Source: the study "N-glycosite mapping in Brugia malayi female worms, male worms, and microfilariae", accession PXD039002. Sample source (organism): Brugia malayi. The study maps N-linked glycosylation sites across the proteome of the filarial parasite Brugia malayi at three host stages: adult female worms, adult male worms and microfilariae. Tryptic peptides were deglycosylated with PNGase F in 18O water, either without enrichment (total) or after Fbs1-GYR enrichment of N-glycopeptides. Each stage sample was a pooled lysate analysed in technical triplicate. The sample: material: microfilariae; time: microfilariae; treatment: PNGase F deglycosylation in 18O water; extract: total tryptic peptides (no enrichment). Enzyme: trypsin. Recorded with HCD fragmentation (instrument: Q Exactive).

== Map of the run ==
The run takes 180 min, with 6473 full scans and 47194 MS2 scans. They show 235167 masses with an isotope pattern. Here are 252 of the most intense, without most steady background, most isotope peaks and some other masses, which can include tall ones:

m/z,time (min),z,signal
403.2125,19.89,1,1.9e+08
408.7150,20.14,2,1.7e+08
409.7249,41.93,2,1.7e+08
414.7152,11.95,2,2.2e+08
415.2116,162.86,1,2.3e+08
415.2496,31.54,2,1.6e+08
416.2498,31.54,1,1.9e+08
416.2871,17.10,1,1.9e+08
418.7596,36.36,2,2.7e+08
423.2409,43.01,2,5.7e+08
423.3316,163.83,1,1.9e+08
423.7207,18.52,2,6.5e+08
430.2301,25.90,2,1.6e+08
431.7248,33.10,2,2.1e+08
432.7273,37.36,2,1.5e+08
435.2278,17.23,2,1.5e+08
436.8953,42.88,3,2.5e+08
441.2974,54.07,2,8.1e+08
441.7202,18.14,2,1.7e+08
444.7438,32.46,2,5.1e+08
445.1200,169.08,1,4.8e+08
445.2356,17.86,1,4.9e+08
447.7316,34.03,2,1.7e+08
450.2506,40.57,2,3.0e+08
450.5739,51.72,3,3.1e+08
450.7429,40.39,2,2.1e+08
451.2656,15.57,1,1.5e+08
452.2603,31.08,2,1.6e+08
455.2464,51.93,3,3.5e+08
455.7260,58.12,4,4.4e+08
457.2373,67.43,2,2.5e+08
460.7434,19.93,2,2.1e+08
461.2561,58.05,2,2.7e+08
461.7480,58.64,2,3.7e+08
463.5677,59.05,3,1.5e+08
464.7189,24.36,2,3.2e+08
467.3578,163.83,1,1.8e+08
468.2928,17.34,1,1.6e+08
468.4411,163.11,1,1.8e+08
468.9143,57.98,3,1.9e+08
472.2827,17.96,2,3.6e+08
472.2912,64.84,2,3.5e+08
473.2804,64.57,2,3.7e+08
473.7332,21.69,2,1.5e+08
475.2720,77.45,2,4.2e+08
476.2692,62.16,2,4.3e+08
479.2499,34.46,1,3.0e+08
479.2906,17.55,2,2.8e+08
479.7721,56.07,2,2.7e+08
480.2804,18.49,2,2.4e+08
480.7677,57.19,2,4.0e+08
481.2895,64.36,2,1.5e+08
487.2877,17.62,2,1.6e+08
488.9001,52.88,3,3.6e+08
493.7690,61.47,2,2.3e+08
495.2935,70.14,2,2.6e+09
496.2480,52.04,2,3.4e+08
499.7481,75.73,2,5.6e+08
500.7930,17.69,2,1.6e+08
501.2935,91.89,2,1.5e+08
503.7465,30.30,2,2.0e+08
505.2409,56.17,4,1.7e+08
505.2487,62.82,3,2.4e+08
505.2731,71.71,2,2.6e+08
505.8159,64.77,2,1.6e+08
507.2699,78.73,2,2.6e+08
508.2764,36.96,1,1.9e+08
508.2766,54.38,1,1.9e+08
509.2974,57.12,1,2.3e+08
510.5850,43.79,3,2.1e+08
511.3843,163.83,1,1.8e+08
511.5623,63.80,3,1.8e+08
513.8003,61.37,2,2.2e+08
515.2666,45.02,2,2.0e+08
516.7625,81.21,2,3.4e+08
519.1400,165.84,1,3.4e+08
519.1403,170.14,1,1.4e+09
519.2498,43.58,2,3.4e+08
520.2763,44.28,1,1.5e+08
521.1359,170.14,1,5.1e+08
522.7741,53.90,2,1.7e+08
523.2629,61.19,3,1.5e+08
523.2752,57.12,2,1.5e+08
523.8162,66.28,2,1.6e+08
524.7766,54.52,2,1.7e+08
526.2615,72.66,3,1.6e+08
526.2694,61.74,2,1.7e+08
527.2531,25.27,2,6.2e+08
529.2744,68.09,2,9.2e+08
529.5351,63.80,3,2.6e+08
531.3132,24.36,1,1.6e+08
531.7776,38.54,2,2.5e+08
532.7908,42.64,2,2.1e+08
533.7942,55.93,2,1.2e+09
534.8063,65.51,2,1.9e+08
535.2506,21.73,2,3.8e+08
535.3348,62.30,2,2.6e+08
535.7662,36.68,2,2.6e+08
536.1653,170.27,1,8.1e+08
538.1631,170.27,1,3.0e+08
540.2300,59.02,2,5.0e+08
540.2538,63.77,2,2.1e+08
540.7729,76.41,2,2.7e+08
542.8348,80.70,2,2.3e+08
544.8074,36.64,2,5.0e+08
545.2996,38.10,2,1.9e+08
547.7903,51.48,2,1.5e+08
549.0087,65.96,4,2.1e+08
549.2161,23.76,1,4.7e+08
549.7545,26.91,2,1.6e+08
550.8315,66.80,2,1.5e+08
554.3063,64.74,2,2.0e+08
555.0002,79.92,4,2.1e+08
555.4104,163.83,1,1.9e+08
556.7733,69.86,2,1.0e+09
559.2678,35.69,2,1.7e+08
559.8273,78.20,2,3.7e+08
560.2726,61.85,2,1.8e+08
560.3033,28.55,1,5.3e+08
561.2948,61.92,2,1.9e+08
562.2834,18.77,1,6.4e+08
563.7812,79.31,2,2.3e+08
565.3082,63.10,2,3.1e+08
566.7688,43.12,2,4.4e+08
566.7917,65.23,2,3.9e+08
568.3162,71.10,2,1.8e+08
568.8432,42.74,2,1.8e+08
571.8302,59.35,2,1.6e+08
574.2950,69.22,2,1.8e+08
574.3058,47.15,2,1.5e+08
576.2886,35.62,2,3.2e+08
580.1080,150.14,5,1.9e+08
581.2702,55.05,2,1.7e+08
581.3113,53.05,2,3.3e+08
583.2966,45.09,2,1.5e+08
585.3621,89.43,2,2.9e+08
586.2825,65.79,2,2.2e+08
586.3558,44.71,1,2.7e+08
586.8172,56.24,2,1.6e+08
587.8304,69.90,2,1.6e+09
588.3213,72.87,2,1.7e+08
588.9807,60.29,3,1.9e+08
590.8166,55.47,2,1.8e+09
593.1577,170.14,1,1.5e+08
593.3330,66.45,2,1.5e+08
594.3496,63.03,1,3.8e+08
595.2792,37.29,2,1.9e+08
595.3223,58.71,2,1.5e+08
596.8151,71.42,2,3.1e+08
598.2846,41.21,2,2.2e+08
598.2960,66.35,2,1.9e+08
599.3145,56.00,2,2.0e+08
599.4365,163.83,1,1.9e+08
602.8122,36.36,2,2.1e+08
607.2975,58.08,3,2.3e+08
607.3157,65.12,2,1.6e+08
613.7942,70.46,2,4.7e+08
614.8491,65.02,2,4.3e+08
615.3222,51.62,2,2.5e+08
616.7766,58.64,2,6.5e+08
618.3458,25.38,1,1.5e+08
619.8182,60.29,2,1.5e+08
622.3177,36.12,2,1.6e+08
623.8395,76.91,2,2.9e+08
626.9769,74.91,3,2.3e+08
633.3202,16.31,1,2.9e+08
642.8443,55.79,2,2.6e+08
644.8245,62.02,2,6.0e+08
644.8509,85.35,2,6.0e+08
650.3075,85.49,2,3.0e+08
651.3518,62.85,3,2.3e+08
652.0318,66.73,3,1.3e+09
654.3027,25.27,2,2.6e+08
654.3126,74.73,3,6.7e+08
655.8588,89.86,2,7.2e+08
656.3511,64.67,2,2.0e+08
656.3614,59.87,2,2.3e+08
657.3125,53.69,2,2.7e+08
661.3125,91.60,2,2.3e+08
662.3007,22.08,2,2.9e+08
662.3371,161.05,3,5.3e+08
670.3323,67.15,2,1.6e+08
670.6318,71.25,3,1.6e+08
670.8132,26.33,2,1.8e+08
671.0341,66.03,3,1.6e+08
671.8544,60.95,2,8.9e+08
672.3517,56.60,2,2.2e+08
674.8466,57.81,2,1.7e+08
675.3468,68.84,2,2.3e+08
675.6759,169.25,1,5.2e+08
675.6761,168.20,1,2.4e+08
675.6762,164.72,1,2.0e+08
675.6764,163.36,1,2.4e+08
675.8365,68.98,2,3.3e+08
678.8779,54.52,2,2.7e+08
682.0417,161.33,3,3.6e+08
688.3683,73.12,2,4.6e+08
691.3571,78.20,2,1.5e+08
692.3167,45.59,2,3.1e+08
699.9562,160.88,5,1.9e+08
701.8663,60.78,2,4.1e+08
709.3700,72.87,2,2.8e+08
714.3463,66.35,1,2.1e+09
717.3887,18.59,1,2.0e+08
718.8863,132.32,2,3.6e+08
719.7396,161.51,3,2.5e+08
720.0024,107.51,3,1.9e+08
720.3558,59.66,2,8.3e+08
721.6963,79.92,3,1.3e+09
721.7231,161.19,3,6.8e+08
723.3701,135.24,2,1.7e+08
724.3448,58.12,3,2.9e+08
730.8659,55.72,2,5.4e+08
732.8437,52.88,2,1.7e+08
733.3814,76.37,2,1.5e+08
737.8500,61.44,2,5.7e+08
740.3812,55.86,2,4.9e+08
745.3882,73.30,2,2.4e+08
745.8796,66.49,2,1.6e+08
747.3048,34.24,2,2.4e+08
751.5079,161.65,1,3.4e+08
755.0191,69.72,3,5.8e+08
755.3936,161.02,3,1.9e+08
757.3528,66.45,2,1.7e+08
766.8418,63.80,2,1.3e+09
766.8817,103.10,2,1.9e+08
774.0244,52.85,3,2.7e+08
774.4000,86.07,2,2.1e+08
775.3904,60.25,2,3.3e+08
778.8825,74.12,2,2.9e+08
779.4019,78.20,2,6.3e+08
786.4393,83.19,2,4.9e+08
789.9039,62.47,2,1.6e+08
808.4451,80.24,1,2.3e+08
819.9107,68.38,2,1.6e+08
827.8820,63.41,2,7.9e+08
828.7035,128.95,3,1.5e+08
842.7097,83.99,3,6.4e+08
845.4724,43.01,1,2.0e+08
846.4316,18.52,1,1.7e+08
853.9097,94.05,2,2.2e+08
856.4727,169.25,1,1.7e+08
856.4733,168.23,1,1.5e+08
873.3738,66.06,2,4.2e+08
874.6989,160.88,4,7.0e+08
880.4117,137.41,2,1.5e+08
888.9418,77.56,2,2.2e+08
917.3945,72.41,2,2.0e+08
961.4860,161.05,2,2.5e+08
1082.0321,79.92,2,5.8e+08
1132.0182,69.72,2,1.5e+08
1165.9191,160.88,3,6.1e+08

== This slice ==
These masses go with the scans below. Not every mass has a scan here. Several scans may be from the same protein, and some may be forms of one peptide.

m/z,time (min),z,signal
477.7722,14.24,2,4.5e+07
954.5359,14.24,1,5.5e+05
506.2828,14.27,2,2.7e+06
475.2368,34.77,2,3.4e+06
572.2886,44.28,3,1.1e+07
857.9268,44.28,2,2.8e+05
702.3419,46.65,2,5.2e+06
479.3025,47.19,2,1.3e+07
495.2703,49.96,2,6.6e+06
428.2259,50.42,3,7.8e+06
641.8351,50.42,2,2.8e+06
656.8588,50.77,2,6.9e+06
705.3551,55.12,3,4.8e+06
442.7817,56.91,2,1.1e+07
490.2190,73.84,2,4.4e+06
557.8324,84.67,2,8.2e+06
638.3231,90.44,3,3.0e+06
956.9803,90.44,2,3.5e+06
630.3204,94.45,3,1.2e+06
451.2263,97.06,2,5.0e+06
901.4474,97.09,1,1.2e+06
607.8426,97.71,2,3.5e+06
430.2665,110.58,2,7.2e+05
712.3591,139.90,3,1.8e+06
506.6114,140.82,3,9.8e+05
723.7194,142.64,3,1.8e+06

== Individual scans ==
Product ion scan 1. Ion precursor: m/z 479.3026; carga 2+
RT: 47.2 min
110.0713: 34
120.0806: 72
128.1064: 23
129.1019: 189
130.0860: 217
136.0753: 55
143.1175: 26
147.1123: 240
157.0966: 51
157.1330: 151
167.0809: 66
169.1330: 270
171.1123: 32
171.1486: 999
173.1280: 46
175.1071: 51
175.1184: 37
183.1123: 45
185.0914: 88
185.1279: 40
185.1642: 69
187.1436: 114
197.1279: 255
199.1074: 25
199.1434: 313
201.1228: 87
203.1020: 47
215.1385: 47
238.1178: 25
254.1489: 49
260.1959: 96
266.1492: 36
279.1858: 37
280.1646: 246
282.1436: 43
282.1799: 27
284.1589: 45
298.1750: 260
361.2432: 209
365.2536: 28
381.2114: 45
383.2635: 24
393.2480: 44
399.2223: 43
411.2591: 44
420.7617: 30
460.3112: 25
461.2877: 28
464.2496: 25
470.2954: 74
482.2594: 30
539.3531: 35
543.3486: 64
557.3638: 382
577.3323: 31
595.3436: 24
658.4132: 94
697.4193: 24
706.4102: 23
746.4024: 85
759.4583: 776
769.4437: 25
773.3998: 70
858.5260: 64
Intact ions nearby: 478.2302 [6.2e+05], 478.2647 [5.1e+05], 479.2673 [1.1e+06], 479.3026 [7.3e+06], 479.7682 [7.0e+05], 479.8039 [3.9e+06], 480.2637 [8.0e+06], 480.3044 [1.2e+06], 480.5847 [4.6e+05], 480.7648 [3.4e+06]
Assignments: 171.1486 = a2; 759.4583 = y7; 557.3638 = y5; 199.1434 = b2; 169.1330 = PV-CO internal; 298.1750 = TPV internal; 197.1279 = PV internal; 280.1646 = TPV-H2O internal; 147.1123 = y1; 130.0860 = y1-NH3; 361.2432 = y3; 129.1019 = y1-H2O; 187.1436 = TL-CO internal; 260.1959 = y2; 658.4132 = y6; 185.0914 = TT-H2O internal; 201.1228 = VT internal; 470.2954 = p-H2O++; 858.5260 = y8; 175.1071 = TT-CO internal; 215.1385 = TL internal; 203.1020 = TT internal; 173.1280 = VT-CO internal; 183.1123 = VT-H2O internal; 411.2591 = PVTL internal; 399.2223 = VTTP internal; 279.1858 = y5++; 539.3531 = y5-H2O; 171.1123 = TP-CO internal; 420.7617 = y8-H2O++; 282.1799 = b3-H2O; 460.3112 = y4; 199.1074 = TP internal
Interpretation: VVTTPVTLK
Estimated probability: 0.99

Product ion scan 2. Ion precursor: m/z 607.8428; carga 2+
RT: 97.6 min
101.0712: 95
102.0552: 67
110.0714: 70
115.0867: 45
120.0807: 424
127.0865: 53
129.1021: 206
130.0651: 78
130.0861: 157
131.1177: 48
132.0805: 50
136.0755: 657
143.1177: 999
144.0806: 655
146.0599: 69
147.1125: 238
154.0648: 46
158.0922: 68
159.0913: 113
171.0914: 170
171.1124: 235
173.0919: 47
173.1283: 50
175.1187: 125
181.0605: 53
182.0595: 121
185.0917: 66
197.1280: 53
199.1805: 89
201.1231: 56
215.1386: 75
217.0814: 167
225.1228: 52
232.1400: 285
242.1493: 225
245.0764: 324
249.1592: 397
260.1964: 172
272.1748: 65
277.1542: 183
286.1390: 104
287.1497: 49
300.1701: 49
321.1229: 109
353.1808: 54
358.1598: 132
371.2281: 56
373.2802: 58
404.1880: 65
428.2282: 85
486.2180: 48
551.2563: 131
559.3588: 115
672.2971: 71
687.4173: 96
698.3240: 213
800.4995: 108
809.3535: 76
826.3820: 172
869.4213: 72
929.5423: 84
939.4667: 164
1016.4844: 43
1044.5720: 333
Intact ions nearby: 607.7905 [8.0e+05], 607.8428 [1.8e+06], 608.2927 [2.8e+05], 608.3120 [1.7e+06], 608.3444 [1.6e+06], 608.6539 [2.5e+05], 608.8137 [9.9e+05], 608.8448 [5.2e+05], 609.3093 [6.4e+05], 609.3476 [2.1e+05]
Assignments: 143.1177 = a2; 1044.5720 = y8; 147.1125 = y1; 171.1124 = b2; 129.1021 = y1-H2O; 260.1964 = y2; 130.0861 = y1-NH3; 358.1598 = DEL internal; 559.3588 = y4; 159.0913 = immonium W; 800.4995 = y6; 286.1390 = b3; 687.4173 = y5; 101.0712 = immonium Q; 428.2282 = LQW internal; 929.5423 = y7; 102.0552 = immonium E; 373.2802 = y3; 486.2180 = DELQ internal
Interpretation: AVDELQWLLK
Estimated probability: 0.99

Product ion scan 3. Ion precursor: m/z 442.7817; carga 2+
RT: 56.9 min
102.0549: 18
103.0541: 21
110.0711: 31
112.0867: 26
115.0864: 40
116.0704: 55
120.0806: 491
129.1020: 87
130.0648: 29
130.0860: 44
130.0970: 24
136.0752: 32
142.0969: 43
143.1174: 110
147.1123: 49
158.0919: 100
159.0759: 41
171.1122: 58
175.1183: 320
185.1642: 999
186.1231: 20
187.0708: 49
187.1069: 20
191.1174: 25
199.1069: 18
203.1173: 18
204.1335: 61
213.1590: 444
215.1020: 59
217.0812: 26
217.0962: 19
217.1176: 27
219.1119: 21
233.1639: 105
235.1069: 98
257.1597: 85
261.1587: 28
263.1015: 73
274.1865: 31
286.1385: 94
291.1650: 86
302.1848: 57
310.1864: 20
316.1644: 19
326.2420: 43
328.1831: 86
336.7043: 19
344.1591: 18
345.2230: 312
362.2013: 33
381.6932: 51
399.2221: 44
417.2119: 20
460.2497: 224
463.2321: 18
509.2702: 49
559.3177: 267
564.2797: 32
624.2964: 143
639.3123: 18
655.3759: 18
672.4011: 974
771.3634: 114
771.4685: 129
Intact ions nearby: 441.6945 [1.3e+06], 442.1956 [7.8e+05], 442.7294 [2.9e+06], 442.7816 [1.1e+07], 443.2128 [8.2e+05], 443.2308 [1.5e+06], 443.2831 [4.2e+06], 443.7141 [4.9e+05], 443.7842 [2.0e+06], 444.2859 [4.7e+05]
Assignments: 185.1642 = a2; 672.4011 = y6; 213.1590 = b2; 175.1183 = y1; 345.2230 = y3; 559.3177 = y5; 460.2497 = y4; 771.4685 = y7; 143.1174 = AV-CO internal; 158.0919 = y1-NH3; 286.1385 = VDA internal; 328.1831 = LVD internal; 257.1597 = y2-NH3; 215.1020 = VD internal; 171.1122 = AV internal; 187.0708 = DA internal; 399.2221 = LVDA internal; 326.2420 = b3; 159.0759 = DA-CO internal; 274.1865 = y2; 112.0867 = immonium R-NH3; 187.1069 = VD-CO internal; 336.7043 = y6++; 655.3759 = y6-NH3
Interpretation: IVLVDAVR
Estimated probability: 0.99

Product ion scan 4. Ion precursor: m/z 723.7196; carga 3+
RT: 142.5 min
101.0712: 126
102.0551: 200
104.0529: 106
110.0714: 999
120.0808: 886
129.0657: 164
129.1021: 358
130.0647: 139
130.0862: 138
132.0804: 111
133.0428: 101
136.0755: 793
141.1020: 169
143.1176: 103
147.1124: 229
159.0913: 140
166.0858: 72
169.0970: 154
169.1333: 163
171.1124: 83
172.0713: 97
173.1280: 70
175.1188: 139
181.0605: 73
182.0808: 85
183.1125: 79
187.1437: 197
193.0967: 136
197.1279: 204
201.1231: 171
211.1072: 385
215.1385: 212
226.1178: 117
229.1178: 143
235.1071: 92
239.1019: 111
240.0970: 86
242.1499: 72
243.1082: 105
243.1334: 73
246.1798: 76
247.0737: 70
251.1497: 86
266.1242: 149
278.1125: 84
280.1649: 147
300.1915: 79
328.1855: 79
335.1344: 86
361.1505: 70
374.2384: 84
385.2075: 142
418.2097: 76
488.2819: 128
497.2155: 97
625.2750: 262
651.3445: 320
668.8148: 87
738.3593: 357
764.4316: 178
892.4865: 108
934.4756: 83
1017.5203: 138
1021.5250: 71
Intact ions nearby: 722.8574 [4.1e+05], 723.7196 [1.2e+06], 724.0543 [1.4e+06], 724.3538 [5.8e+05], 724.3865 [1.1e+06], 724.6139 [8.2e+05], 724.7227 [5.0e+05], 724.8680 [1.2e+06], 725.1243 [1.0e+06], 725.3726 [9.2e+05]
Assignments: 110.0714 = immonium H; 136.0755 = immonium Y; 129.1021 = y1-H2O; 738.3593 = b6; 651.3445 = y6; 625.2750 = b5; 147.1124 = y1; 215.1385 = TL internal; 197.1279 = PV internal; 102.0551 = immonium E; 187.1437 = TL-CO internal; 764.4316 = y7; 201.1231 = VT internal; 129.0657 = GA internal; 169.1333 = PV-CO internal; 266.1242 = HQ internal; 130.0862 = y1-NH3; 1017.5203 = b9-H2O; 488.2819 = y5; 101.0712 = immonium Q; 892.4865 = y8; 104.0529 = immonium M; 243.1082 = NGA internal; 143.1176 = AV-CO internal; 497.2155 = b4; 172.0713 = NG internal; 251.1497 = IH internal; 335.1344 = YNG internal; 278.1125 = YN internal; 374.2384 = y4; 171.1124 = AV internal; 934.4756 = b8; 300.1915 = y3-NH3; 183.1125 = VT-H2O internal; 418.2097 = b7++; 246.1798 = y2; 243.1334 = LE internal; 242.1499 = QL internal; 1021.5250 = y9; 247.0737 = b2; 173.1280 = VT-CO internal
Interpretation: DMIHQLPVTLEQLYNGAVK
Estimated probability: 0.99

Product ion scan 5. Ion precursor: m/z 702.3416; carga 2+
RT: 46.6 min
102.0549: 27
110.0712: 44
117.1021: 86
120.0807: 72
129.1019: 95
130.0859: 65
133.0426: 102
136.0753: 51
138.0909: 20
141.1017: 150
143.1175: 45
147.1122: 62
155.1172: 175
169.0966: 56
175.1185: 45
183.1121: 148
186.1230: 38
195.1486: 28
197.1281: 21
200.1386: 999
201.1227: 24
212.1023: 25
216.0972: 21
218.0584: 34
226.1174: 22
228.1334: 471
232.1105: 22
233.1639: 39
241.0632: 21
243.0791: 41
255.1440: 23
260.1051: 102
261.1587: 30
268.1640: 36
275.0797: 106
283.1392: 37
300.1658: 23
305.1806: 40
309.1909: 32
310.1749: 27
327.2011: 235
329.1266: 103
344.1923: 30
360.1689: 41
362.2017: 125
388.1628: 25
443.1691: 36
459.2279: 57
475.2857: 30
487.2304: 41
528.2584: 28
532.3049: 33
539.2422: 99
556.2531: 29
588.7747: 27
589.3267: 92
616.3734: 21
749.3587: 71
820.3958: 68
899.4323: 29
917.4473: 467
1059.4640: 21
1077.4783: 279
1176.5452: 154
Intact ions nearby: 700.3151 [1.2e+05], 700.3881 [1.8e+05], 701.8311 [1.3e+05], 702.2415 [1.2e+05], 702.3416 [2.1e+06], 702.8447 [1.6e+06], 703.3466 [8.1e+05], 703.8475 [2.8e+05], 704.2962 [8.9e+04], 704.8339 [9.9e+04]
Assignments: 200.1386 = a2; 228.1334 = b2; 917.4473 = y10; 1077.4783 = y11; 327.2011 = b3; 1176.5452 = y12; 141.1017 = PA-CO internal; 362.2017 = y4; 275.0797 = C[Carbamidomethyl]GG internal; 329.1266 = C[Carbamidomethyl]PA internal; 260.1051 = VC[Carbamidomethyl] internal; 133.0426 = immonium C(cam); 539.2422 = y11++; 129.1019 = y1-H2O; 589.3267 = y7; 749.3587 = y8; 820.3958 = y9; 130.0859 = y1-NH3; 147.1122 = y1; 459.2279 = y10++; 169.0966 = PA internal; 487.2304 = b4; 305.1806 = y3; 443.1691 = PAC[Carbamidomethyl]GG internal; 218.0584 = C[Carbamidomethyl]G internal; 532.3049 = y6; 309.1909 = b3-H2O; 344.1923 = y4-H2O; 475.2857 = y5; 556.2531 = PAC[Carbamidomethyl]GGI internal; 899.4323 = y10-H2O; 310.1749 = b3-NH3; 588.7747 = y12++; 388.1628 = C[Carbamidomethyl]GGI internal; 232.1105 = VC[Carbamidomethyl]-CO internal; 216.0972 = GGT internal; 1059.4640 = y11-H2O
Interpretation: NIVC[Carbamidomethyl]PAC[Carbamidomethyl]GGIGGTK
Estimated probability: 0.99

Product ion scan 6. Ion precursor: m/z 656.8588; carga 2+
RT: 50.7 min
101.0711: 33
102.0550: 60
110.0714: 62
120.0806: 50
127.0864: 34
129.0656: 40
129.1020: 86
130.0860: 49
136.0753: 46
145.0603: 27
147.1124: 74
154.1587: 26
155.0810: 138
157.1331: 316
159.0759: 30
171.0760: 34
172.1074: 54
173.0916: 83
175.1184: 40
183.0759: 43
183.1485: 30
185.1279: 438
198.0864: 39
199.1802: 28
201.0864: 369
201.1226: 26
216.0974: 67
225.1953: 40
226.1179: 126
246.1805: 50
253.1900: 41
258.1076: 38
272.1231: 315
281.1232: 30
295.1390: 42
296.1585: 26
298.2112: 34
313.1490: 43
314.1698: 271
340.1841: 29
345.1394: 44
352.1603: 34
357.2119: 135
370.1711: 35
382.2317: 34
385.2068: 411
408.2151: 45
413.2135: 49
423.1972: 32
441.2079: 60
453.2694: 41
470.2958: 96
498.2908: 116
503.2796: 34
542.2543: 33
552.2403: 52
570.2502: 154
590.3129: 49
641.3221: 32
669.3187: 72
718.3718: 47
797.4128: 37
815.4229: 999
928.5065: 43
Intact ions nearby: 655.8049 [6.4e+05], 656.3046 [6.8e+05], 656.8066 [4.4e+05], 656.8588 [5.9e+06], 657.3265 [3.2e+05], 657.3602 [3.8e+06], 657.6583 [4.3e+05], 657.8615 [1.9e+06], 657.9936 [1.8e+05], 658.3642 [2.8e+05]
Assignments: 815.4229 = y9; 185.1279 = b2; 385.2068 = b4; 201.0864 = AE internal; 157.1331 = a2; 272.1231 = AEA internal; 314.1698 = b3; 155.0810 = PG internal; 357.2119 = y3-H2O; 226.1179 = PGA internal; 498.2908 = b5; 470.2958 = a5; 129.1020 = y1-H2O; 173.0916 = AE-CO internal; 147.1124 = y1; 216.0974 = GAS internal; 102.0550 = immonium E; 441.2079 = PGASGA internal; 246.1805 = y2; 130.0860 = y1-NH3; 590.3129 = y6; 718.3718 = y8; 408.2151 = y9++; 345.1394 = SGAE internal; 928.5065 = y10; 183.0759 = AE-H2O internal; 313.1490 = PGAS internal; 129.0656 = GA internal; 198.0864 = GAS-H2O internal; 258.1076 = GAE internal; 797.4128 = y9-H2O; 370.1711 = PGASG internal; 503.2796 = y5; 127.0864 = PG-CO internal; 101.0711 = GA-CO internal; 159.0759 = AS internal; 145.0603 = SG internal; 296.1585 = b3-H2O
Interpretation: IAEAIPGASGAEVK
Estimated probability: 0.99

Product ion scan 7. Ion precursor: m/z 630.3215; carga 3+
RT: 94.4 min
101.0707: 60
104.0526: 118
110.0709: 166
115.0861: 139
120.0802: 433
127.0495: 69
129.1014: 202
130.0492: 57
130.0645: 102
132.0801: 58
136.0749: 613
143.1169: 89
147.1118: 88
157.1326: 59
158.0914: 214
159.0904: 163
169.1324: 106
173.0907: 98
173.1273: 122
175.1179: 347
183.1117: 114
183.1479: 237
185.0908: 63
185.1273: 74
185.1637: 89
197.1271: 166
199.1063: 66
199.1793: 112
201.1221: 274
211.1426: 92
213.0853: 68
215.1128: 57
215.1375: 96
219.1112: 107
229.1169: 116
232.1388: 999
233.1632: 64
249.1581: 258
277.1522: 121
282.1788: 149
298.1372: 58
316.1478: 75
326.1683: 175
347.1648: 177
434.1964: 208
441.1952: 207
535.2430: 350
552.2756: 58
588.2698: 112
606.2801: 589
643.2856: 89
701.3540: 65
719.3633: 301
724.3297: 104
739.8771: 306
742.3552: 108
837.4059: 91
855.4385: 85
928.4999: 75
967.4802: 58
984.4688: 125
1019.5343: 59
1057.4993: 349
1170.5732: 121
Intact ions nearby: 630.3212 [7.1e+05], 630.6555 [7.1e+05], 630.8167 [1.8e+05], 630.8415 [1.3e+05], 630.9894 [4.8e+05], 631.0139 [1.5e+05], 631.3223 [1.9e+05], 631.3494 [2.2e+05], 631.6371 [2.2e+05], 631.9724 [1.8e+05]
Assignments: 232.1388 = y2; 606.2801 = y6; 535.2430 = y5; 1057.4993 = b10; 175.1179 = y1; 719.3633 = y7; 201.1221 = IS internal; 183.1479 = PI-CO internal; 158.0914 = y1-NH3; 434.1964 = y4; 441.1952 = PIDD internal; 347.1648 = y3; 326.1683 = PID internal; 197.1271 = b2; 173.1273 = IS-CO internal; 1170.5732 = b11; 229.1169 = ID internal; 183.1117 = IS-H2O internal; 588.2698 = y6-H2O; 742.3552 = b7; 169.1324 = a2; 173.0907 = AT internal; 215.1375 = TI internal; 211.1426 = PI internal; 643.2856 = PIDDTT internal; 855.4385 = b8; 316.1478 = ISD internal; 185.1273 = IA internal; 701.3540 = y7-H2O; 157.1326 = IA-CO internal; 298.1372 = ISD-H2O internal; 215.1128 = y2-NH3
Interpretation: VPIDDTTISDIIATSN[Deamidated]GR
Estimated probability: 0.99

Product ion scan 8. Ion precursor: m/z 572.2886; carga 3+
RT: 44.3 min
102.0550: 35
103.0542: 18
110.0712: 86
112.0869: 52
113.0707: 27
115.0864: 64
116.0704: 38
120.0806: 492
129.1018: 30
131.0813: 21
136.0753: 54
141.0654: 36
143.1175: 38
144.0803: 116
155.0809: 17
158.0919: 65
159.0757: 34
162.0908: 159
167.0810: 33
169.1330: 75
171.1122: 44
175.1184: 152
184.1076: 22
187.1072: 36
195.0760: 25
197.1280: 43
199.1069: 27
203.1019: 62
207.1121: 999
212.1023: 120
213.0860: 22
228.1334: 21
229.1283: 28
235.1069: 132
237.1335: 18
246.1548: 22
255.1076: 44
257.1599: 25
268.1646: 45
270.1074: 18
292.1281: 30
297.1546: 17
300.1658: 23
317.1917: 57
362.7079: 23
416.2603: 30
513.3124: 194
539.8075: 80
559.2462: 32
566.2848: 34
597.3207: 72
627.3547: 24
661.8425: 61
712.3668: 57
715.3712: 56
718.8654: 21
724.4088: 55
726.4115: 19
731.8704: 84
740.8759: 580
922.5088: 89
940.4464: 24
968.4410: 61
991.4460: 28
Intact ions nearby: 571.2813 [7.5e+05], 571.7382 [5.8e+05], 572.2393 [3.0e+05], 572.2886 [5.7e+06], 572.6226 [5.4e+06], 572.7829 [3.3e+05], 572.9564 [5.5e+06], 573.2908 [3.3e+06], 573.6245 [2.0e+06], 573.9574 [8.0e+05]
Assignments: 207.1121 = a2; 740.8759 = y14++; 120.0806 = immonium F; 513.3124 = y5; 175.1184 = y1; 235.1069 = b2; 212.1023 = PN internal; 922.5088 = y9; 731.8704 = y14-H2O++; 539.8075 = y10++; 169.1330 = PV-CO internal; 597.3207 = y11++; 158.0919 = y1-NH3; 661.8425 = y12++; 317.1917 = y3; 712.3668 = y13++; 724.4088 = y7; 112.0869 = immonium R-NH3; 268.1646 = PVA internal; 171.1122 = VA internal; 197.1280 = PV internal; 143.1175 = VA-CO internal; 141.0654 = GT-H2O internal; 102.0550 = immonium E; 566.2848 = p-H2O+++; 159.0757 = GT internal; 416.2603 = y4; 292.1281 = b3; 229.1283 = y2-NH3; 991.4460 = b9; 199.1069 = PT internal; 257.1599 = y5++; 627.3547 = y6; 362.7079 = y7++; 300.1658 = y3-NH3; 246.1548 = y2; 184.1076 = PN-CO internal; 131.0813 = GT-CO internal
Interpretation: SFGTEDRPTPNPVAAR
Estimated probability: 0.99

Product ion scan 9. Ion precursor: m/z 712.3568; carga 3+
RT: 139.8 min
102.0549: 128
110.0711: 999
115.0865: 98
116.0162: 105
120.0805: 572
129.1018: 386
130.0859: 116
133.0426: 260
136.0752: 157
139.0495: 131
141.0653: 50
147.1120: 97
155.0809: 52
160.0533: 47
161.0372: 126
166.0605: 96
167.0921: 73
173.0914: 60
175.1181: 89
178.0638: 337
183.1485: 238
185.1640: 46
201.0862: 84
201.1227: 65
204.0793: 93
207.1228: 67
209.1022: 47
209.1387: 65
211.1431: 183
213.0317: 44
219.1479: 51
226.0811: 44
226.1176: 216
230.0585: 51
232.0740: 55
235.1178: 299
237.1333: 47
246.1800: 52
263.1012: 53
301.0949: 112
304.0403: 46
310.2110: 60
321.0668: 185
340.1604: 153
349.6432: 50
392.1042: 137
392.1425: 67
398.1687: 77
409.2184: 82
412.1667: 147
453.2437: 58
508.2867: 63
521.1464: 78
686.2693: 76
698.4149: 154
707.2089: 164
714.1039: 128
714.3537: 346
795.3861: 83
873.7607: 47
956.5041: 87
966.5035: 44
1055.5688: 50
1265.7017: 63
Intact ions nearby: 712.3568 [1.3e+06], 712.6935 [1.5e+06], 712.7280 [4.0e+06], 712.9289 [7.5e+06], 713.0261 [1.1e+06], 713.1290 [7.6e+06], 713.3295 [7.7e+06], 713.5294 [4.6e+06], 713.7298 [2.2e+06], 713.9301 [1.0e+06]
Assignments: 110.0711 = immonium H; 120.0805 = immonium F; 133.0426 = immonium C(cam); 136.0752 = immonium Y; 102.0549 = immonium E; 175.1181 = y1; 795.3861 = y6; 409.2184 = b4; 508.2867 = b5; 141.0653 = b2-H2O
Interpretation: SALHVITEFVENPSC[Carbamidomethyl]IYR
Estimated probability: 0.60

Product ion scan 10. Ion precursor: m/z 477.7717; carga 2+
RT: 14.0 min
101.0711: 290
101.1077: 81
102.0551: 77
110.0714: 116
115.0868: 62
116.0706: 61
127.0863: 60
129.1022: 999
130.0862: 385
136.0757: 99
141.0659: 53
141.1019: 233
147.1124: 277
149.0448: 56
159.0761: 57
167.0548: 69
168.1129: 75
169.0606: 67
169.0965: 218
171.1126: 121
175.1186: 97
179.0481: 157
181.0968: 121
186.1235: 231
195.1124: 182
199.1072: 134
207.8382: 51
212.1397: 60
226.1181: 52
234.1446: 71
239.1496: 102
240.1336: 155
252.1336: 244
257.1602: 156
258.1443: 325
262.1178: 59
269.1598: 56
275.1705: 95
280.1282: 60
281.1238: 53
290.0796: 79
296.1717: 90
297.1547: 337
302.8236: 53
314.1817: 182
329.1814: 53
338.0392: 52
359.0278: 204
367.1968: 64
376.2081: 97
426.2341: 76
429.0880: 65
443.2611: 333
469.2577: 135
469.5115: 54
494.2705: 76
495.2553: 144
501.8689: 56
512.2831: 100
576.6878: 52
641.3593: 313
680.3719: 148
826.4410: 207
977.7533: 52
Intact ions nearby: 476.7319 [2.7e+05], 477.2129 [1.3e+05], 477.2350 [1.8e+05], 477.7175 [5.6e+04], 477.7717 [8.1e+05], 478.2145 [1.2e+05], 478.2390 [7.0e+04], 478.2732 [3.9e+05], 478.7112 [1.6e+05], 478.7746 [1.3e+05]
Assignments: 129.1022 = y1-H2O; 130.0862 = y1-NH3; 297.1547 = b3-NH3; 443.2611 = y4; 258.1443 = y2-NH3; 641.3593 = y6; 101.0711 = immonium Q; 147.1124 = y1; 186.1235 = b2; 169.0965 = b2-NH3; 826.4410 = y8; 314.1817 = b3; 257.1602 = y2-H2O; 680.3719 = b7; 495.2553 = b5-NH3; 469.2577 = p-NH3++; 199.1072 = PT internal; 171.1126 = PT-CO internal; 181.0968 = PT-H2O internal; 512.2831 = b5; 376.2081 = y7-H2O++; 275.1705 = y2; 296.1717 = b3-H2O; 101.1077 = a1; 426.2341 = y4-NH3; 494.2705 = b5-H2O; 168.1129 = b2-H2O; 367.1968 = PTPA internal; 329.1814 = y3-NH3; 226.1181 = QP internal
Interpretation: KGQPTPAQK
Estimated probability: 0.99

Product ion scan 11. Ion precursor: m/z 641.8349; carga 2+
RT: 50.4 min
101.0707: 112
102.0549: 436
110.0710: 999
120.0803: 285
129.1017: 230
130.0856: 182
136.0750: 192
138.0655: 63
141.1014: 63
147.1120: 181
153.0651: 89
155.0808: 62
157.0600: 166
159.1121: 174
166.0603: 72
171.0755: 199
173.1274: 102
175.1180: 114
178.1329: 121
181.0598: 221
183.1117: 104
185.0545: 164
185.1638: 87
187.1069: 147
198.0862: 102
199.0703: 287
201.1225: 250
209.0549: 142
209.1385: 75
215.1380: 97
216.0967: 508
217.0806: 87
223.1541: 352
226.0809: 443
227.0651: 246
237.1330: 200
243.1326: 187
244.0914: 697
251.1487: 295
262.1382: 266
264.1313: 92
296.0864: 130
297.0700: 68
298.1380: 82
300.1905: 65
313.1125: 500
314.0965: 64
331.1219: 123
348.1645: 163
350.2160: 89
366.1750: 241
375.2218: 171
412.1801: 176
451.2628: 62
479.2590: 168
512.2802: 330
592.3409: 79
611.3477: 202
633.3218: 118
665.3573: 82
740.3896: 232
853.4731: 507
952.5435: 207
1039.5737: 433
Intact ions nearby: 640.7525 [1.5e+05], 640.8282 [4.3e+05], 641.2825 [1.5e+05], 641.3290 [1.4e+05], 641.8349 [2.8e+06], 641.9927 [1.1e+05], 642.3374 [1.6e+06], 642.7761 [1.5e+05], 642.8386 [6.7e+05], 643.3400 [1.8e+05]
Assignments: 110.0710 = immonium H; 244.0914 = b2; 216.0967 = a2; 853.4731 = y7; 313.1125 = b3-H2O; 226.0809 = b2-H2O; 102.0549 = immonium E; 1039.5737 = y9; 223.1541 = HI-CO internal; 512.2802 = y4; 251.1487 = HI internal; 199.0703 = ES-H2O internal; 262.1382 = y2; 227.0651 = b2-NH3; 366.1750 = EVH internal; 740.3896 = y6; 129.1017 = y1-H2O; 952.5435 = y8; 611.3477 = y5; 237.1330 = VH internal; 243.1326 = LE internal; 130.0856 = y1-NH3; 147.1120 = y1; 412.1801 = b4-H2O; 159.1121 = SV-CO internal; 375.2218 = y3; 479.2590 = LEVH internal; 348.1645 = EVH-H2O internal; 187.1069 = SV internal; 331.1219 = b3; 633.3218 = p-NH3++; 215.1380 = LE-CO internal; 350.2160 = VHI internal; 217.0806 = ES internal; 209.1385 = VH-CO internal; 300.1905 = SVL internal; 314.0965 = b3-NH3
Interpretation: NESVLEVHIDK
Estimated probability: 0.99

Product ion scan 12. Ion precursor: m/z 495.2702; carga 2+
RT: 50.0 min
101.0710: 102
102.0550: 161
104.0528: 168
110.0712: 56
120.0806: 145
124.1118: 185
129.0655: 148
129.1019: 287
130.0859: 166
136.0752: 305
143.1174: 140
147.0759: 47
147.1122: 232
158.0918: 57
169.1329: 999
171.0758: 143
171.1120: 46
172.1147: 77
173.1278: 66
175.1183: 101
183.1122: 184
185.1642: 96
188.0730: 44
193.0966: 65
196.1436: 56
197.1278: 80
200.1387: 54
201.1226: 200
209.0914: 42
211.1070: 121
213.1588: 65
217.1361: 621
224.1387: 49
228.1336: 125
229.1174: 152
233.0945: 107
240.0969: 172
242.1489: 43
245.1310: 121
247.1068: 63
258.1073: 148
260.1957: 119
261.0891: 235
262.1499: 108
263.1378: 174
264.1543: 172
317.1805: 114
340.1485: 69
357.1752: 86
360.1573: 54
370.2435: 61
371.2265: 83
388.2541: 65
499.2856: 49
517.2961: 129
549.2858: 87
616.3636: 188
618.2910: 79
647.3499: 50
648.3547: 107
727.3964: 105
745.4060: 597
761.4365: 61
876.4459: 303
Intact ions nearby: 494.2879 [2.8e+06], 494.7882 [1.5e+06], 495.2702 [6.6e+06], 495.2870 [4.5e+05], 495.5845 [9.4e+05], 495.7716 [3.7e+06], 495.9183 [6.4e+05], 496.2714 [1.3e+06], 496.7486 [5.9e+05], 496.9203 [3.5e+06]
Assignments: 217.1361 = a2; 745.4060 = y6; 876.4459 = y7; 129.1019 = y1-H2O; 147.1122 = y1; 616.3636 = y5; 104.0528 = immonium M; 130.0859 = y1-NH3; 102.0550 = immonium E; 517.2961 = y4; 245.1310 = b2; 260.1957 = y2; 727.3964 = y6-H2O; 101.0710 = immonium Q; 357.1752 = VEQ internal; 371.2265 = y3-NH3; 388.2541 = y3; 370.2435 = y3-H2O; 360.1573 = MEV internal; 499.2856 = y4-H2O
Interpretation: IMEVEQLK
Estimated probability: 0.99

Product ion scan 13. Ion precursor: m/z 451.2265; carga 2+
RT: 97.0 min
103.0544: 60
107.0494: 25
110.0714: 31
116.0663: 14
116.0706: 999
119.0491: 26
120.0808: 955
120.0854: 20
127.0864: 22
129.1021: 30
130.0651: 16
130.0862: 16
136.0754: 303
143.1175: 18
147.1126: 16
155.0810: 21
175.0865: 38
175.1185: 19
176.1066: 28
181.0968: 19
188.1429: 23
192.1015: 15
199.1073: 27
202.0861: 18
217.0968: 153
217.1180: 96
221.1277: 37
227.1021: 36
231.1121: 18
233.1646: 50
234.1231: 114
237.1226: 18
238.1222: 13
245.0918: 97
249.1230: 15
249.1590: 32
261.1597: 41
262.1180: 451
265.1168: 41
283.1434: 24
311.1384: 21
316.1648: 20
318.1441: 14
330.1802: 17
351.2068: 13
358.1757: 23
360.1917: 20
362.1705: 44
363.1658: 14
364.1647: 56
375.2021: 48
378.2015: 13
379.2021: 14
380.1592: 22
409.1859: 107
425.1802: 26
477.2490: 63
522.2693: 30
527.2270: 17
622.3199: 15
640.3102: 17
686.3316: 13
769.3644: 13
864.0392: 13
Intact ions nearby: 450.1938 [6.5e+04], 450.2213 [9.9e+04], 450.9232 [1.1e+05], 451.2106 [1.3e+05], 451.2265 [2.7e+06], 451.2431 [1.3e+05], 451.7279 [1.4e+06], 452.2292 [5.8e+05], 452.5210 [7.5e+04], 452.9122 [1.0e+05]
Assignments: 116.0706 = y1; 120.0808 = immonium F; 262.1180 = b2; 136.0754 = immonium Y; 234.1231 = a2; 409.1859 = b3; 245.0918 = b2-NH3; 217.1180 = y2; 233.1646 = FL-CO internal; 375.2021 = NFL internal; 362.1705 = y3-H2O; 261.1597 = FL internal; 265.1168 = YT internal; 522.2693 = b4; 199.1073 = y2-H2O; 360.1917 = LYT-H2O internal; 237.1226 = YT-CO internal; 622.3199 = y5-H2O; 378.2015 = LYT internal
Interpretation: FNFLYTP
Estimated probability: 0.95

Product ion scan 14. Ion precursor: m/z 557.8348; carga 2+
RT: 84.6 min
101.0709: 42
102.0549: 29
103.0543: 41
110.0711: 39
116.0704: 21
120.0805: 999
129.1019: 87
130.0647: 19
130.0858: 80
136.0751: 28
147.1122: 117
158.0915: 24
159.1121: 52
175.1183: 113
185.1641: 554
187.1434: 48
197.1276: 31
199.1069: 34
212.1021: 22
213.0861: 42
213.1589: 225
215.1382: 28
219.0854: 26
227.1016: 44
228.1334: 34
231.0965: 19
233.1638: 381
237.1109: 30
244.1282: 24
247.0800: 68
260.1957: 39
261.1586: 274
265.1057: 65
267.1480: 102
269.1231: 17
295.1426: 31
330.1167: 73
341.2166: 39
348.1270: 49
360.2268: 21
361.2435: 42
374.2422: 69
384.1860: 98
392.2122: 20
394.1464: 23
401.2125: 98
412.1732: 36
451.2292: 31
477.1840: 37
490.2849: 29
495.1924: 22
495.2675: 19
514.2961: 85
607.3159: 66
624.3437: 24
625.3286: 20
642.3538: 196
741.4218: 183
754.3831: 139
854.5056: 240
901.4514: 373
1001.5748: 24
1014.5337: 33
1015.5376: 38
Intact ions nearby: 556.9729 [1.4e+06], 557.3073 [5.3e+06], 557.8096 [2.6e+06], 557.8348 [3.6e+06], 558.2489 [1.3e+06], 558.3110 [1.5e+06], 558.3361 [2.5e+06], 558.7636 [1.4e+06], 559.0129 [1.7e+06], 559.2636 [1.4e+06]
Assignments: 120.0805 = immonium F; 185.1641 = LV-CO internal; 233.1638 = a2; 261.1586 = b2; 854.5056 = y7; 213.1589 = LV internal; 642.3538 = y5; 741.4218 = y6; 175.1183 = y1; 384.1860 = y3-NH3; 401.2125 = y3; 514.2961 = y4; 374.2422 = b3; 227.1016 = PE internal; 101.0709 = immonium Q; 341.2166 = LVQ internal; 228.1334 = VQ internal; 199.1069 = PE-CO internal; 102.0549 = immonium E; 1001.5748 = y8; 624.3437 = y5-H2O; 158.0915 = y1-NH3; 360.2268 = FLV internal; 625.3286 = y5-NH3
Interpretation: LFLVQLPER
Estimated probability: 0.99

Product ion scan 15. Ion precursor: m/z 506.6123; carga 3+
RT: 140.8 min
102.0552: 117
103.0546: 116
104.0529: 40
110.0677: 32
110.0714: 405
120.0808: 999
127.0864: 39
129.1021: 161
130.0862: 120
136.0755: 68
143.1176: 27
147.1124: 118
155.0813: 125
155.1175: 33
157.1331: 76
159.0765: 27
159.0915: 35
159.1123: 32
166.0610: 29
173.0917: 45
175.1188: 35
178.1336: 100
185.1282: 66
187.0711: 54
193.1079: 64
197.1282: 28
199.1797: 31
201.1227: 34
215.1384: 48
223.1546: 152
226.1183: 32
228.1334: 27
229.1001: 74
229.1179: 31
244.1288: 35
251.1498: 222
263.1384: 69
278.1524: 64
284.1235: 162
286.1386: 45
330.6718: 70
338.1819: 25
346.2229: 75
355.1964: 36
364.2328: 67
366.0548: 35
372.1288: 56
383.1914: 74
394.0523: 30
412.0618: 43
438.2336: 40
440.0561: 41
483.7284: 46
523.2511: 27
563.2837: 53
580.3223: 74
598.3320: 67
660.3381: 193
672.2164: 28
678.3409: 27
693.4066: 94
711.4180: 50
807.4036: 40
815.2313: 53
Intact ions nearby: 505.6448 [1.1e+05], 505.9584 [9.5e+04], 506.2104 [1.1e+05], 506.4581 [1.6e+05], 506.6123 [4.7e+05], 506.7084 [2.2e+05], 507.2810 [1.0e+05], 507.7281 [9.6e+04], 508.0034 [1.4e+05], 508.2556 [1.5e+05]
Assignments: 120.0808 = immonium F; 110.0714 = immonium H; 251.1498 = b2; 660.3381 = y6; 284.1235 = PGE internal; 129.1021 = y1-H2O; 223.1546 = a2; 155.0813 = PG internal; 130.0862 = y1-NH3; 147.1124 = y1; 102.0552 = immonium E; 693.4066 = b6-H2O; 346.2229 = b3-H2O; 580.3223 = b5-H2O; 383.1914 = PGEV internal; 330.6718 = y6++; 598.3320 = b5; 364.2328 = b3; 278.1524 = y2; 187.0711 = GE internal; 563.2837 = y5; 711.4180 = b6; 286.1386 = GEV internal; 807.4036 = y7; 104.0529 = immonium M; 127.0864 = PG-CO internal; 201.1227 = SI internal; 229.1179 = EV internal; 159.0765 = GE-CO internal
Interpretation: HLIFSIFPGEVMK
Estimated probability: 0.98

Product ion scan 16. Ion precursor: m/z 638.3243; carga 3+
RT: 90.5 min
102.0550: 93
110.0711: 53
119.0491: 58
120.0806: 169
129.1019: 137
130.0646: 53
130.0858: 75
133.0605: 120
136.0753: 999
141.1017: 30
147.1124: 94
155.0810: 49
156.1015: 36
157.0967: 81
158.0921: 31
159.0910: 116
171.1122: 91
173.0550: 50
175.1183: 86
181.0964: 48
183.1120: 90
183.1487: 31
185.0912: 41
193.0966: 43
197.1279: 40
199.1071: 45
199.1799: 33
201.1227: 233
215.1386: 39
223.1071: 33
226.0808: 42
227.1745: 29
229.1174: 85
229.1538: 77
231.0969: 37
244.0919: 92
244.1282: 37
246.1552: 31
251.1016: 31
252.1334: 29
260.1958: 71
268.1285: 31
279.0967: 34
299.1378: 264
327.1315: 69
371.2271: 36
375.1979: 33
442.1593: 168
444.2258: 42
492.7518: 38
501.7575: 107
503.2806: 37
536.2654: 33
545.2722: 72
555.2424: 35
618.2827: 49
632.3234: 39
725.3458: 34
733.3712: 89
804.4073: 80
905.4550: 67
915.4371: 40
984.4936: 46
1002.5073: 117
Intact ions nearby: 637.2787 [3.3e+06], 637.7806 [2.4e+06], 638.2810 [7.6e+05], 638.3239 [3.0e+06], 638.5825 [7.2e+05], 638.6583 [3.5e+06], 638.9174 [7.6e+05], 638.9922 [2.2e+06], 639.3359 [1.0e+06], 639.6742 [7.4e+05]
Assignments: 136.0753 = immonium Y; 299.1378 = a2; 201.1227 = DI-CO internal; 442.1593 = b3; 129.1019 = y1-H2O; 1002.5073 = y9; 501.7575 = y9++; 147.1124 = y1; 102.0550 = immonium E; 244.0919 = EN internal; 171.1122 = LG internal; 733.3712 = y6; 229.1174 = DI internal; 157.0967 = GV internal; 804.4073 = y7; 130.0858 = y1-NH3; 545.2722 = y10++; 260.1958 = y2; 327.1315 = b2; 905.4550 = y8; 181.0964 = PT-H2O internal; 984.4936 = y9-H2O; 199.1071 = PT internal; 444.2258 = y8-H2O++; 226.0808 = EN-H2O internal; 185.0912 = SP internal; 632.3234 = y5; 492.7518 = y9-H2O++; 231.0969 = TE internal; 244.1282 = GVS internal; 503.2806 = y4; 371.2271 = y3-H2O; 555.2424 = b4; 279.0967 = YD internal; 725.3458 = b6; 536.2654 = y10-H2O++; 199.1799 = IL-CO internal; 251.1016 = YD-CO internal; 227.1745 = IL internal
Interpretation: YYDILGVSPTATENELK
Estimated probability: 0.99

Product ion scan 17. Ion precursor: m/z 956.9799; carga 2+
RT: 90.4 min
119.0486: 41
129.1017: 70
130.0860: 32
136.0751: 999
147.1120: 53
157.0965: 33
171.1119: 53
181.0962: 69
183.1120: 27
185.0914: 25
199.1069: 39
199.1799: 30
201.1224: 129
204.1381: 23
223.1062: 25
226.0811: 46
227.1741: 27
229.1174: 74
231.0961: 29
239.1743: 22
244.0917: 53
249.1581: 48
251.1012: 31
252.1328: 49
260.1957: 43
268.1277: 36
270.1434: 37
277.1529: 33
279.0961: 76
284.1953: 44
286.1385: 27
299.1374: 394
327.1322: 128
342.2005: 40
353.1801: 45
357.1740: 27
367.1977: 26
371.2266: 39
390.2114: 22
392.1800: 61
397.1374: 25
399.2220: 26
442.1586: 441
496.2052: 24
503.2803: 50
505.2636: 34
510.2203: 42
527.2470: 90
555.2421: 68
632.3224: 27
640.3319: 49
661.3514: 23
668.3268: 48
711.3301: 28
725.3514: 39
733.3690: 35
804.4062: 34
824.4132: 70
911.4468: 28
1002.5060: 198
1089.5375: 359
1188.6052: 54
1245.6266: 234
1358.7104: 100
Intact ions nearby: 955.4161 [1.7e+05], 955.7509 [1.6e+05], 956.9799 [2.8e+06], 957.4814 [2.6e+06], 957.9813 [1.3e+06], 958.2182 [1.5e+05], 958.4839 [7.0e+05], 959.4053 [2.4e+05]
The same neutral mass as scan 16, at another charge and at about the same time. Recurring here: that scan's b6, y1, y2, y4, y5, y6, y7 and y9.
Assignments: 136.0751 = immonium Y; 442.1586 = b3; 299.1374 = a2; 1089.5375 = y10; 1245.6266 = y12; 1002.5060 = y9; 201.1224 = DI-CO internal; 327.1322 = b2; 1358.7104 = y13; 527.2470 = a4; 279.0961 = YD internal; 229.1174 = DI internal; 129.1017 = y1-H2O; 824.4132 = b7; 181.0962 = PT-H2O internal; 555.2421 = b4; 392.1800 = YDI internal; 1188.6052 = y11; 244.0917 = EN internal; 147.1120 = y1; 171.1119 = LG internal; 503.2803 = y4; 252.1328 = PTA-H2O internal; 640.3319 = a5; 668.3268 = b5; 226.0811 = EN-H2O internal; 284.1953 = ILG internal; 260.1957 = y2; 342.2005 = DIL internal; 199.1069 = PT internal; 371.2266 = y3-H2O; 725.3514 = b6; 270.1434 = PTA internal; 268.1277 = SPT-H2O internal; 733.3690 = y6; 505.2636 = YDIL internal; 804.4062 = y7; 157.0965 = GV internal; 130.0860 = y1-NH3; 251.1012 = YD-CO internal; 199.1799 = IL-CO internal; 231.0961 = TE internal; 911.4468 = b8; 227.1741 = IL internal; 357.1740 = NEL internal; 632.3224 = y5; 286.1385 = SPT internal; 399.2220 = DILG internal; 185.0914 = SP internal
Interpretation: YYDILGVSPTATENELK
Estimated probability: 0.99

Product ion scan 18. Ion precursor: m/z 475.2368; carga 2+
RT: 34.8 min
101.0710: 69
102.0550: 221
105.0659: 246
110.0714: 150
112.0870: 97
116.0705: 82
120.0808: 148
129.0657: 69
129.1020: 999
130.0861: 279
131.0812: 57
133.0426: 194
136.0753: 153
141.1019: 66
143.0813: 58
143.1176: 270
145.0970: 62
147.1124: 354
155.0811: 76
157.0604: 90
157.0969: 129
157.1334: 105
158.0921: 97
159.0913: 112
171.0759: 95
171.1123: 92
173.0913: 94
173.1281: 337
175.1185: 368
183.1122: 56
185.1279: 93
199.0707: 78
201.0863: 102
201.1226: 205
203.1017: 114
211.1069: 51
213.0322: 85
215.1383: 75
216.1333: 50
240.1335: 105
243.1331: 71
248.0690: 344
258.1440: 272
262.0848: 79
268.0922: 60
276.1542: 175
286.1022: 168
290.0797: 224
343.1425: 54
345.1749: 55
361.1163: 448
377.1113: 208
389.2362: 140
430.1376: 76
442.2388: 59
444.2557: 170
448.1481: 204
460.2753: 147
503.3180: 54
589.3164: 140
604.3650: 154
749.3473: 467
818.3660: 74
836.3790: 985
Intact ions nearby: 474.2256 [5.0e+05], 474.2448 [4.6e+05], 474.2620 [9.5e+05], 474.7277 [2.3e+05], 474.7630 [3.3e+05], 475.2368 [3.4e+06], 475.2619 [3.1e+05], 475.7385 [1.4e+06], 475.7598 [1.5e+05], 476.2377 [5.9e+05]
Assignments: 129.1020 = y1-H2O; 836.3790 = y7; 749.3473 = y6; 361.1163 = C[Carbamidomethyl]EA internal; 147.1124 = y1; 173.1281 = a2; 130.0861 = y1-NH3; 258.1440 = y2-H2O; 102.0550 = immonium E; 377.1113 = SC[Carbamidomethyl]E internal; 201.1226 = b2; 448.1481 = SC[Carbamidomethyl]EA internal; 133.0426 = immonium C(cam); 276.1542 = y2; 460.2753 = y4; 589.3164 = y5; 389.2362 = y3; 818.3660 = y7-H2O; 183.1122 = b2-H2O; 343.1425 = b3-H2O
Interpretation: ISC[Carbamidomethyl]EALEK
Estimated probability: 0.99

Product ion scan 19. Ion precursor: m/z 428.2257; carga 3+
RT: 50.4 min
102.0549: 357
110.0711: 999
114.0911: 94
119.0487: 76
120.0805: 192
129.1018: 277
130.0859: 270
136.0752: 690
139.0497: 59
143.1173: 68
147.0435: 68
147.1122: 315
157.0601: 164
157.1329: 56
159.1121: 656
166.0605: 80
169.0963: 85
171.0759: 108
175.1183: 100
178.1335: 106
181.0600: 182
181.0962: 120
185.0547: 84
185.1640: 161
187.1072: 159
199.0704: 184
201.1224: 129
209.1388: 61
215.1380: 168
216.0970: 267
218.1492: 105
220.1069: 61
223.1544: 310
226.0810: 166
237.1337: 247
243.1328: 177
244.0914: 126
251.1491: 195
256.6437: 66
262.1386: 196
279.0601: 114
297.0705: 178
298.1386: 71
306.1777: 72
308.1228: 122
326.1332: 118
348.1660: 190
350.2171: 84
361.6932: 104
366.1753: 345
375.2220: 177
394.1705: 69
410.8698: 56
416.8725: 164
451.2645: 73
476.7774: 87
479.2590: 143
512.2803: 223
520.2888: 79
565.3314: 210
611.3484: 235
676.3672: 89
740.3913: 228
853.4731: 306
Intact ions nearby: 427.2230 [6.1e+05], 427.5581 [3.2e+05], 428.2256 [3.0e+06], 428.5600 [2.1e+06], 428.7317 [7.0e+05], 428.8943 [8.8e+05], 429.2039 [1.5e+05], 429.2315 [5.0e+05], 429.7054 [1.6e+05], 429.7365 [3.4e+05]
Same neutral mass as scan 11, at another charge and at about the same time. Recurring here: scan 11's b2, y1, y2, y3, y4, y5, y6 and y7.
Assignments: 110.0711 = immonium H; 102.0549 = immonium E; 366.1753 = EVH internal; 147.1122 = y1; 853.4731 = y7; 129.1018 = y1-H2O; 130.0859 = y1-NH3; 216.0970 = a2; 611.3484 = y5; 740.3913 = y6; 512.2803 = y4; 262.1386 = y2; 348.1660 = EVH-H2O internal; 375.2220 = y3; 226.0810 = b2-H2O; 479.2590 = LEVH internal; 244.0914 = b2; 361.6932 = y6-H2O++; 476.7774 = y8++; 350.2171 = VHI internal; 520.2888 = y9++; 306.1777 = y5++; 256.6437 = y4++
Interpretation: NESVLEVHIDK
Estimated probability: 0.99

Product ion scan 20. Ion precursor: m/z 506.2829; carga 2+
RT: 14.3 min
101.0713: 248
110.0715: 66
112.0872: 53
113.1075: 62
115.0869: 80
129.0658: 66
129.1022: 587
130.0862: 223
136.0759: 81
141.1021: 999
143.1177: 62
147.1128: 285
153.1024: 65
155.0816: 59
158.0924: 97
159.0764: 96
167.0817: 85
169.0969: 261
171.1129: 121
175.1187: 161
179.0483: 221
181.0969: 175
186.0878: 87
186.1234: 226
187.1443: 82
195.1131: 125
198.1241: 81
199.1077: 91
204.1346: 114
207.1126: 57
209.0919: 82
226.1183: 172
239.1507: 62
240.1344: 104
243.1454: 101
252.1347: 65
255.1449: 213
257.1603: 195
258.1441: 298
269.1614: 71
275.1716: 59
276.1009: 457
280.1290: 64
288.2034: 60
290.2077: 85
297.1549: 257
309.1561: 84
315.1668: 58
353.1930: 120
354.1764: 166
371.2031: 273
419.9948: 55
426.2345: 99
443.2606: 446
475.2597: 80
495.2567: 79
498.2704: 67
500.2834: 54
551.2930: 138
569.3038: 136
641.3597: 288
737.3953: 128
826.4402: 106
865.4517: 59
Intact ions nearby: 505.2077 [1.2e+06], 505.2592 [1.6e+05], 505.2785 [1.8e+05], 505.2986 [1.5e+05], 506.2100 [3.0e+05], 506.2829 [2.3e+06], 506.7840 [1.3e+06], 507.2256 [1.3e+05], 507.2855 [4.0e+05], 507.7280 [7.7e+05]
Against scan 10, the neutral mass is about 57.02 Da heavier. The peaks in common include that scan's y1, y2, y4, y6 and y8. Moved by the same mass: that scan's b2 to 243.1454, b3 to 371.2031, b5 to 569.3038, b7 to 737.3953.
Assignments: 129.1022 = y1-H2O; 443.2606 = y4; 258.1441 = y2-NH3; 641.3597 = y6; 147.1128 = y1; 371.2031 = b3; 297.1549 = PAQ internal; 101.0713 = immonium Q; 130.0862 = y1-NH3; 257.1603 = y2-H2O; 226.1183 = b2-NH3; 354.1764 = b3-NH3; 551.2930 = b5-H2O; 569.3038 = b5; 737.3953 = b7; 353.1930 = b3-H2O; 826.4402 = y8; 243.1454 = b2; 426.2345 = y4-NH3; 495.2567 = PTPAQ internal; 865.4517 = b8; 275.1716 = y2
Interpretation: K[Carbamidomethyl]GQPTPAQK
Estimated probability: 0.50
Lower-ranked matches: [Carbamidomethyl]-KGQPTPAQK [0.40]
The site of the modification is ambiguous.

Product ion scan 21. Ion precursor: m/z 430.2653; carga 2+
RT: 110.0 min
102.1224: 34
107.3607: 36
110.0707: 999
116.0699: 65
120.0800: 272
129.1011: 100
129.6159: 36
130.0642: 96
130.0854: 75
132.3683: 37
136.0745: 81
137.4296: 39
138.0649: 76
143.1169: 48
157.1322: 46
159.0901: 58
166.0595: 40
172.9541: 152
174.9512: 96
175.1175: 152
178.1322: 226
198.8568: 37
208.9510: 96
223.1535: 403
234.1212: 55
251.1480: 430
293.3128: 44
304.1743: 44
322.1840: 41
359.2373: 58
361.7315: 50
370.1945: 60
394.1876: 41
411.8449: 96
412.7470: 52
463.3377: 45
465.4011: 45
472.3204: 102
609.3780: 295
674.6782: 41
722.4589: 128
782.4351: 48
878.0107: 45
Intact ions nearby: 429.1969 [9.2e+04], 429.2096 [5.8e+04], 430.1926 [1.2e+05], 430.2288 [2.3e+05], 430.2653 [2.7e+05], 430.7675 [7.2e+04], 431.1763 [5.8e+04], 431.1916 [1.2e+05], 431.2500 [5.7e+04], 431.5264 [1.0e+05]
Assignments: 110.0707 = immonium H; 251.1480 = b2; 223.1535 = a2; 609.3780 = y5; 175.1175 = y1; 722.4589 = y6; 472.3204 = y4; 370.1945 = b3-H2O; 359.2373 = y3; 361.7315 = y6++; 322.1840 = HLA internal
Interpretation: HLHLAIR
Estimated probability: 0.95

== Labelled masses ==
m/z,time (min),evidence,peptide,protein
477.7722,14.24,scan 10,KGQPTPAQK,bma-htz-1
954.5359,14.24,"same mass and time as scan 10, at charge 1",KGQPTPAQK,bma-htz-1
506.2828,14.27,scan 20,K[Carbamidomethyl]GQPTPAQK (site uncertain),bma-htz-1
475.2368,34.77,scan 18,ISC[Carbamidomethyl]EALEK,bma-car-1
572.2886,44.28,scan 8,SFGTEDRPTPNPVAAR,bma-car-1
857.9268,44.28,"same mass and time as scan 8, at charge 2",SFGTEDRPTPNPVAAR,bma-car-1
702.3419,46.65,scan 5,NIVC[Carbamidomethyl]PAC[Carbamidomethyl]GGIGGTK,bma-dnj-12
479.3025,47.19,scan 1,VVTTPVTLK,BMBAC01L03.02
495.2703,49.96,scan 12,IMEVEQLK,bma-dnj-12
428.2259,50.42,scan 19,NESVLEVHIDK,bma-dnj-12
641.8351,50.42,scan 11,NESVLEVHIDK,bma-dnj-12
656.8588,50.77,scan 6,IAEAIPGASGAEVK,bma-rpt-6
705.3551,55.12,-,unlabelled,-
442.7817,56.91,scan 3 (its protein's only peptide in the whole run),IVLVDAVR,acetyl-CoA C-acyltransferase (A0A0H5SPD2) (rests on one peptide)
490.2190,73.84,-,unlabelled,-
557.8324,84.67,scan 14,LFLVQLPER,BMBAC01L03.02
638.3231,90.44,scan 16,YYDILGVSPTATENELK,bma-dnj-12
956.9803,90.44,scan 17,YYDILGVSPTATENELK,bma-dnj-12
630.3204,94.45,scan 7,VPIDDTTISDIIATSN[Deamidated]GR,Bma-npp-8
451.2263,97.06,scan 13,FNFLYTP,BMBAC01L03.02
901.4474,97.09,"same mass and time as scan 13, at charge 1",FNFLYTP,BMBAC01L03.02
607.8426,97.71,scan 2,AVDELQWLLK,Bma-npp-8
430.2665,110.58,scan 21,HLHLAIR,bma-htz-1
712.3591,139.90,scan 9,SALHVITEFVENPSC[Carbamidomethyl]IYR (uncertain),"Bma-npp-8, if the peptide is right"
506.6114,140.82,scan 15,HLIFSIFPGEVMK,bma-dnj-12
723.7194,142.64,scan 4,DMIHQLPVTLEQLYNGAVK,bma-dnj-12

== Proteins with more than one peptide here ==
- Scans 1, 13 and 14: 3 peptides of Cleavage and polyadenylation specificity factor subunit 5 (BMBAC01L03.02, Q8I712). These scans cover residues 18-26, 176-184 and 224-230 of its 230 residues.
- Scans 2 and 7: 2 peptides of BMA-NPP-8 (Bma-npp-8, A0A0K0JNH1). These scans cover residues 198-215 and 688-697 of its 1335 residues. Scan 9 may belong here too.
- Scans 4, 5, 11, 12, 15, 16, 17 and 19: 6 peptides of BMA-DNJ-12 (bma-dnj-12, A0A0K0JCH0). These scans cover residues 7-23, 108-126, 133-146, 206-216, 286-298 and 334-341 of its 390 residues.
- Scans 8 and 18: 2 peptides of BC040823 protein, putative (bma-car-1, A0A0J9Y0W1). These scans cover residues 43-58 and 332-339 of its 428 residues.
- Scans 10, 20 and 21: 2 peptides of Histone H2A (bma-htz-1, A0A0K0JIB9). These scans cover residues 88-94 and 124-132 of its 136 residues.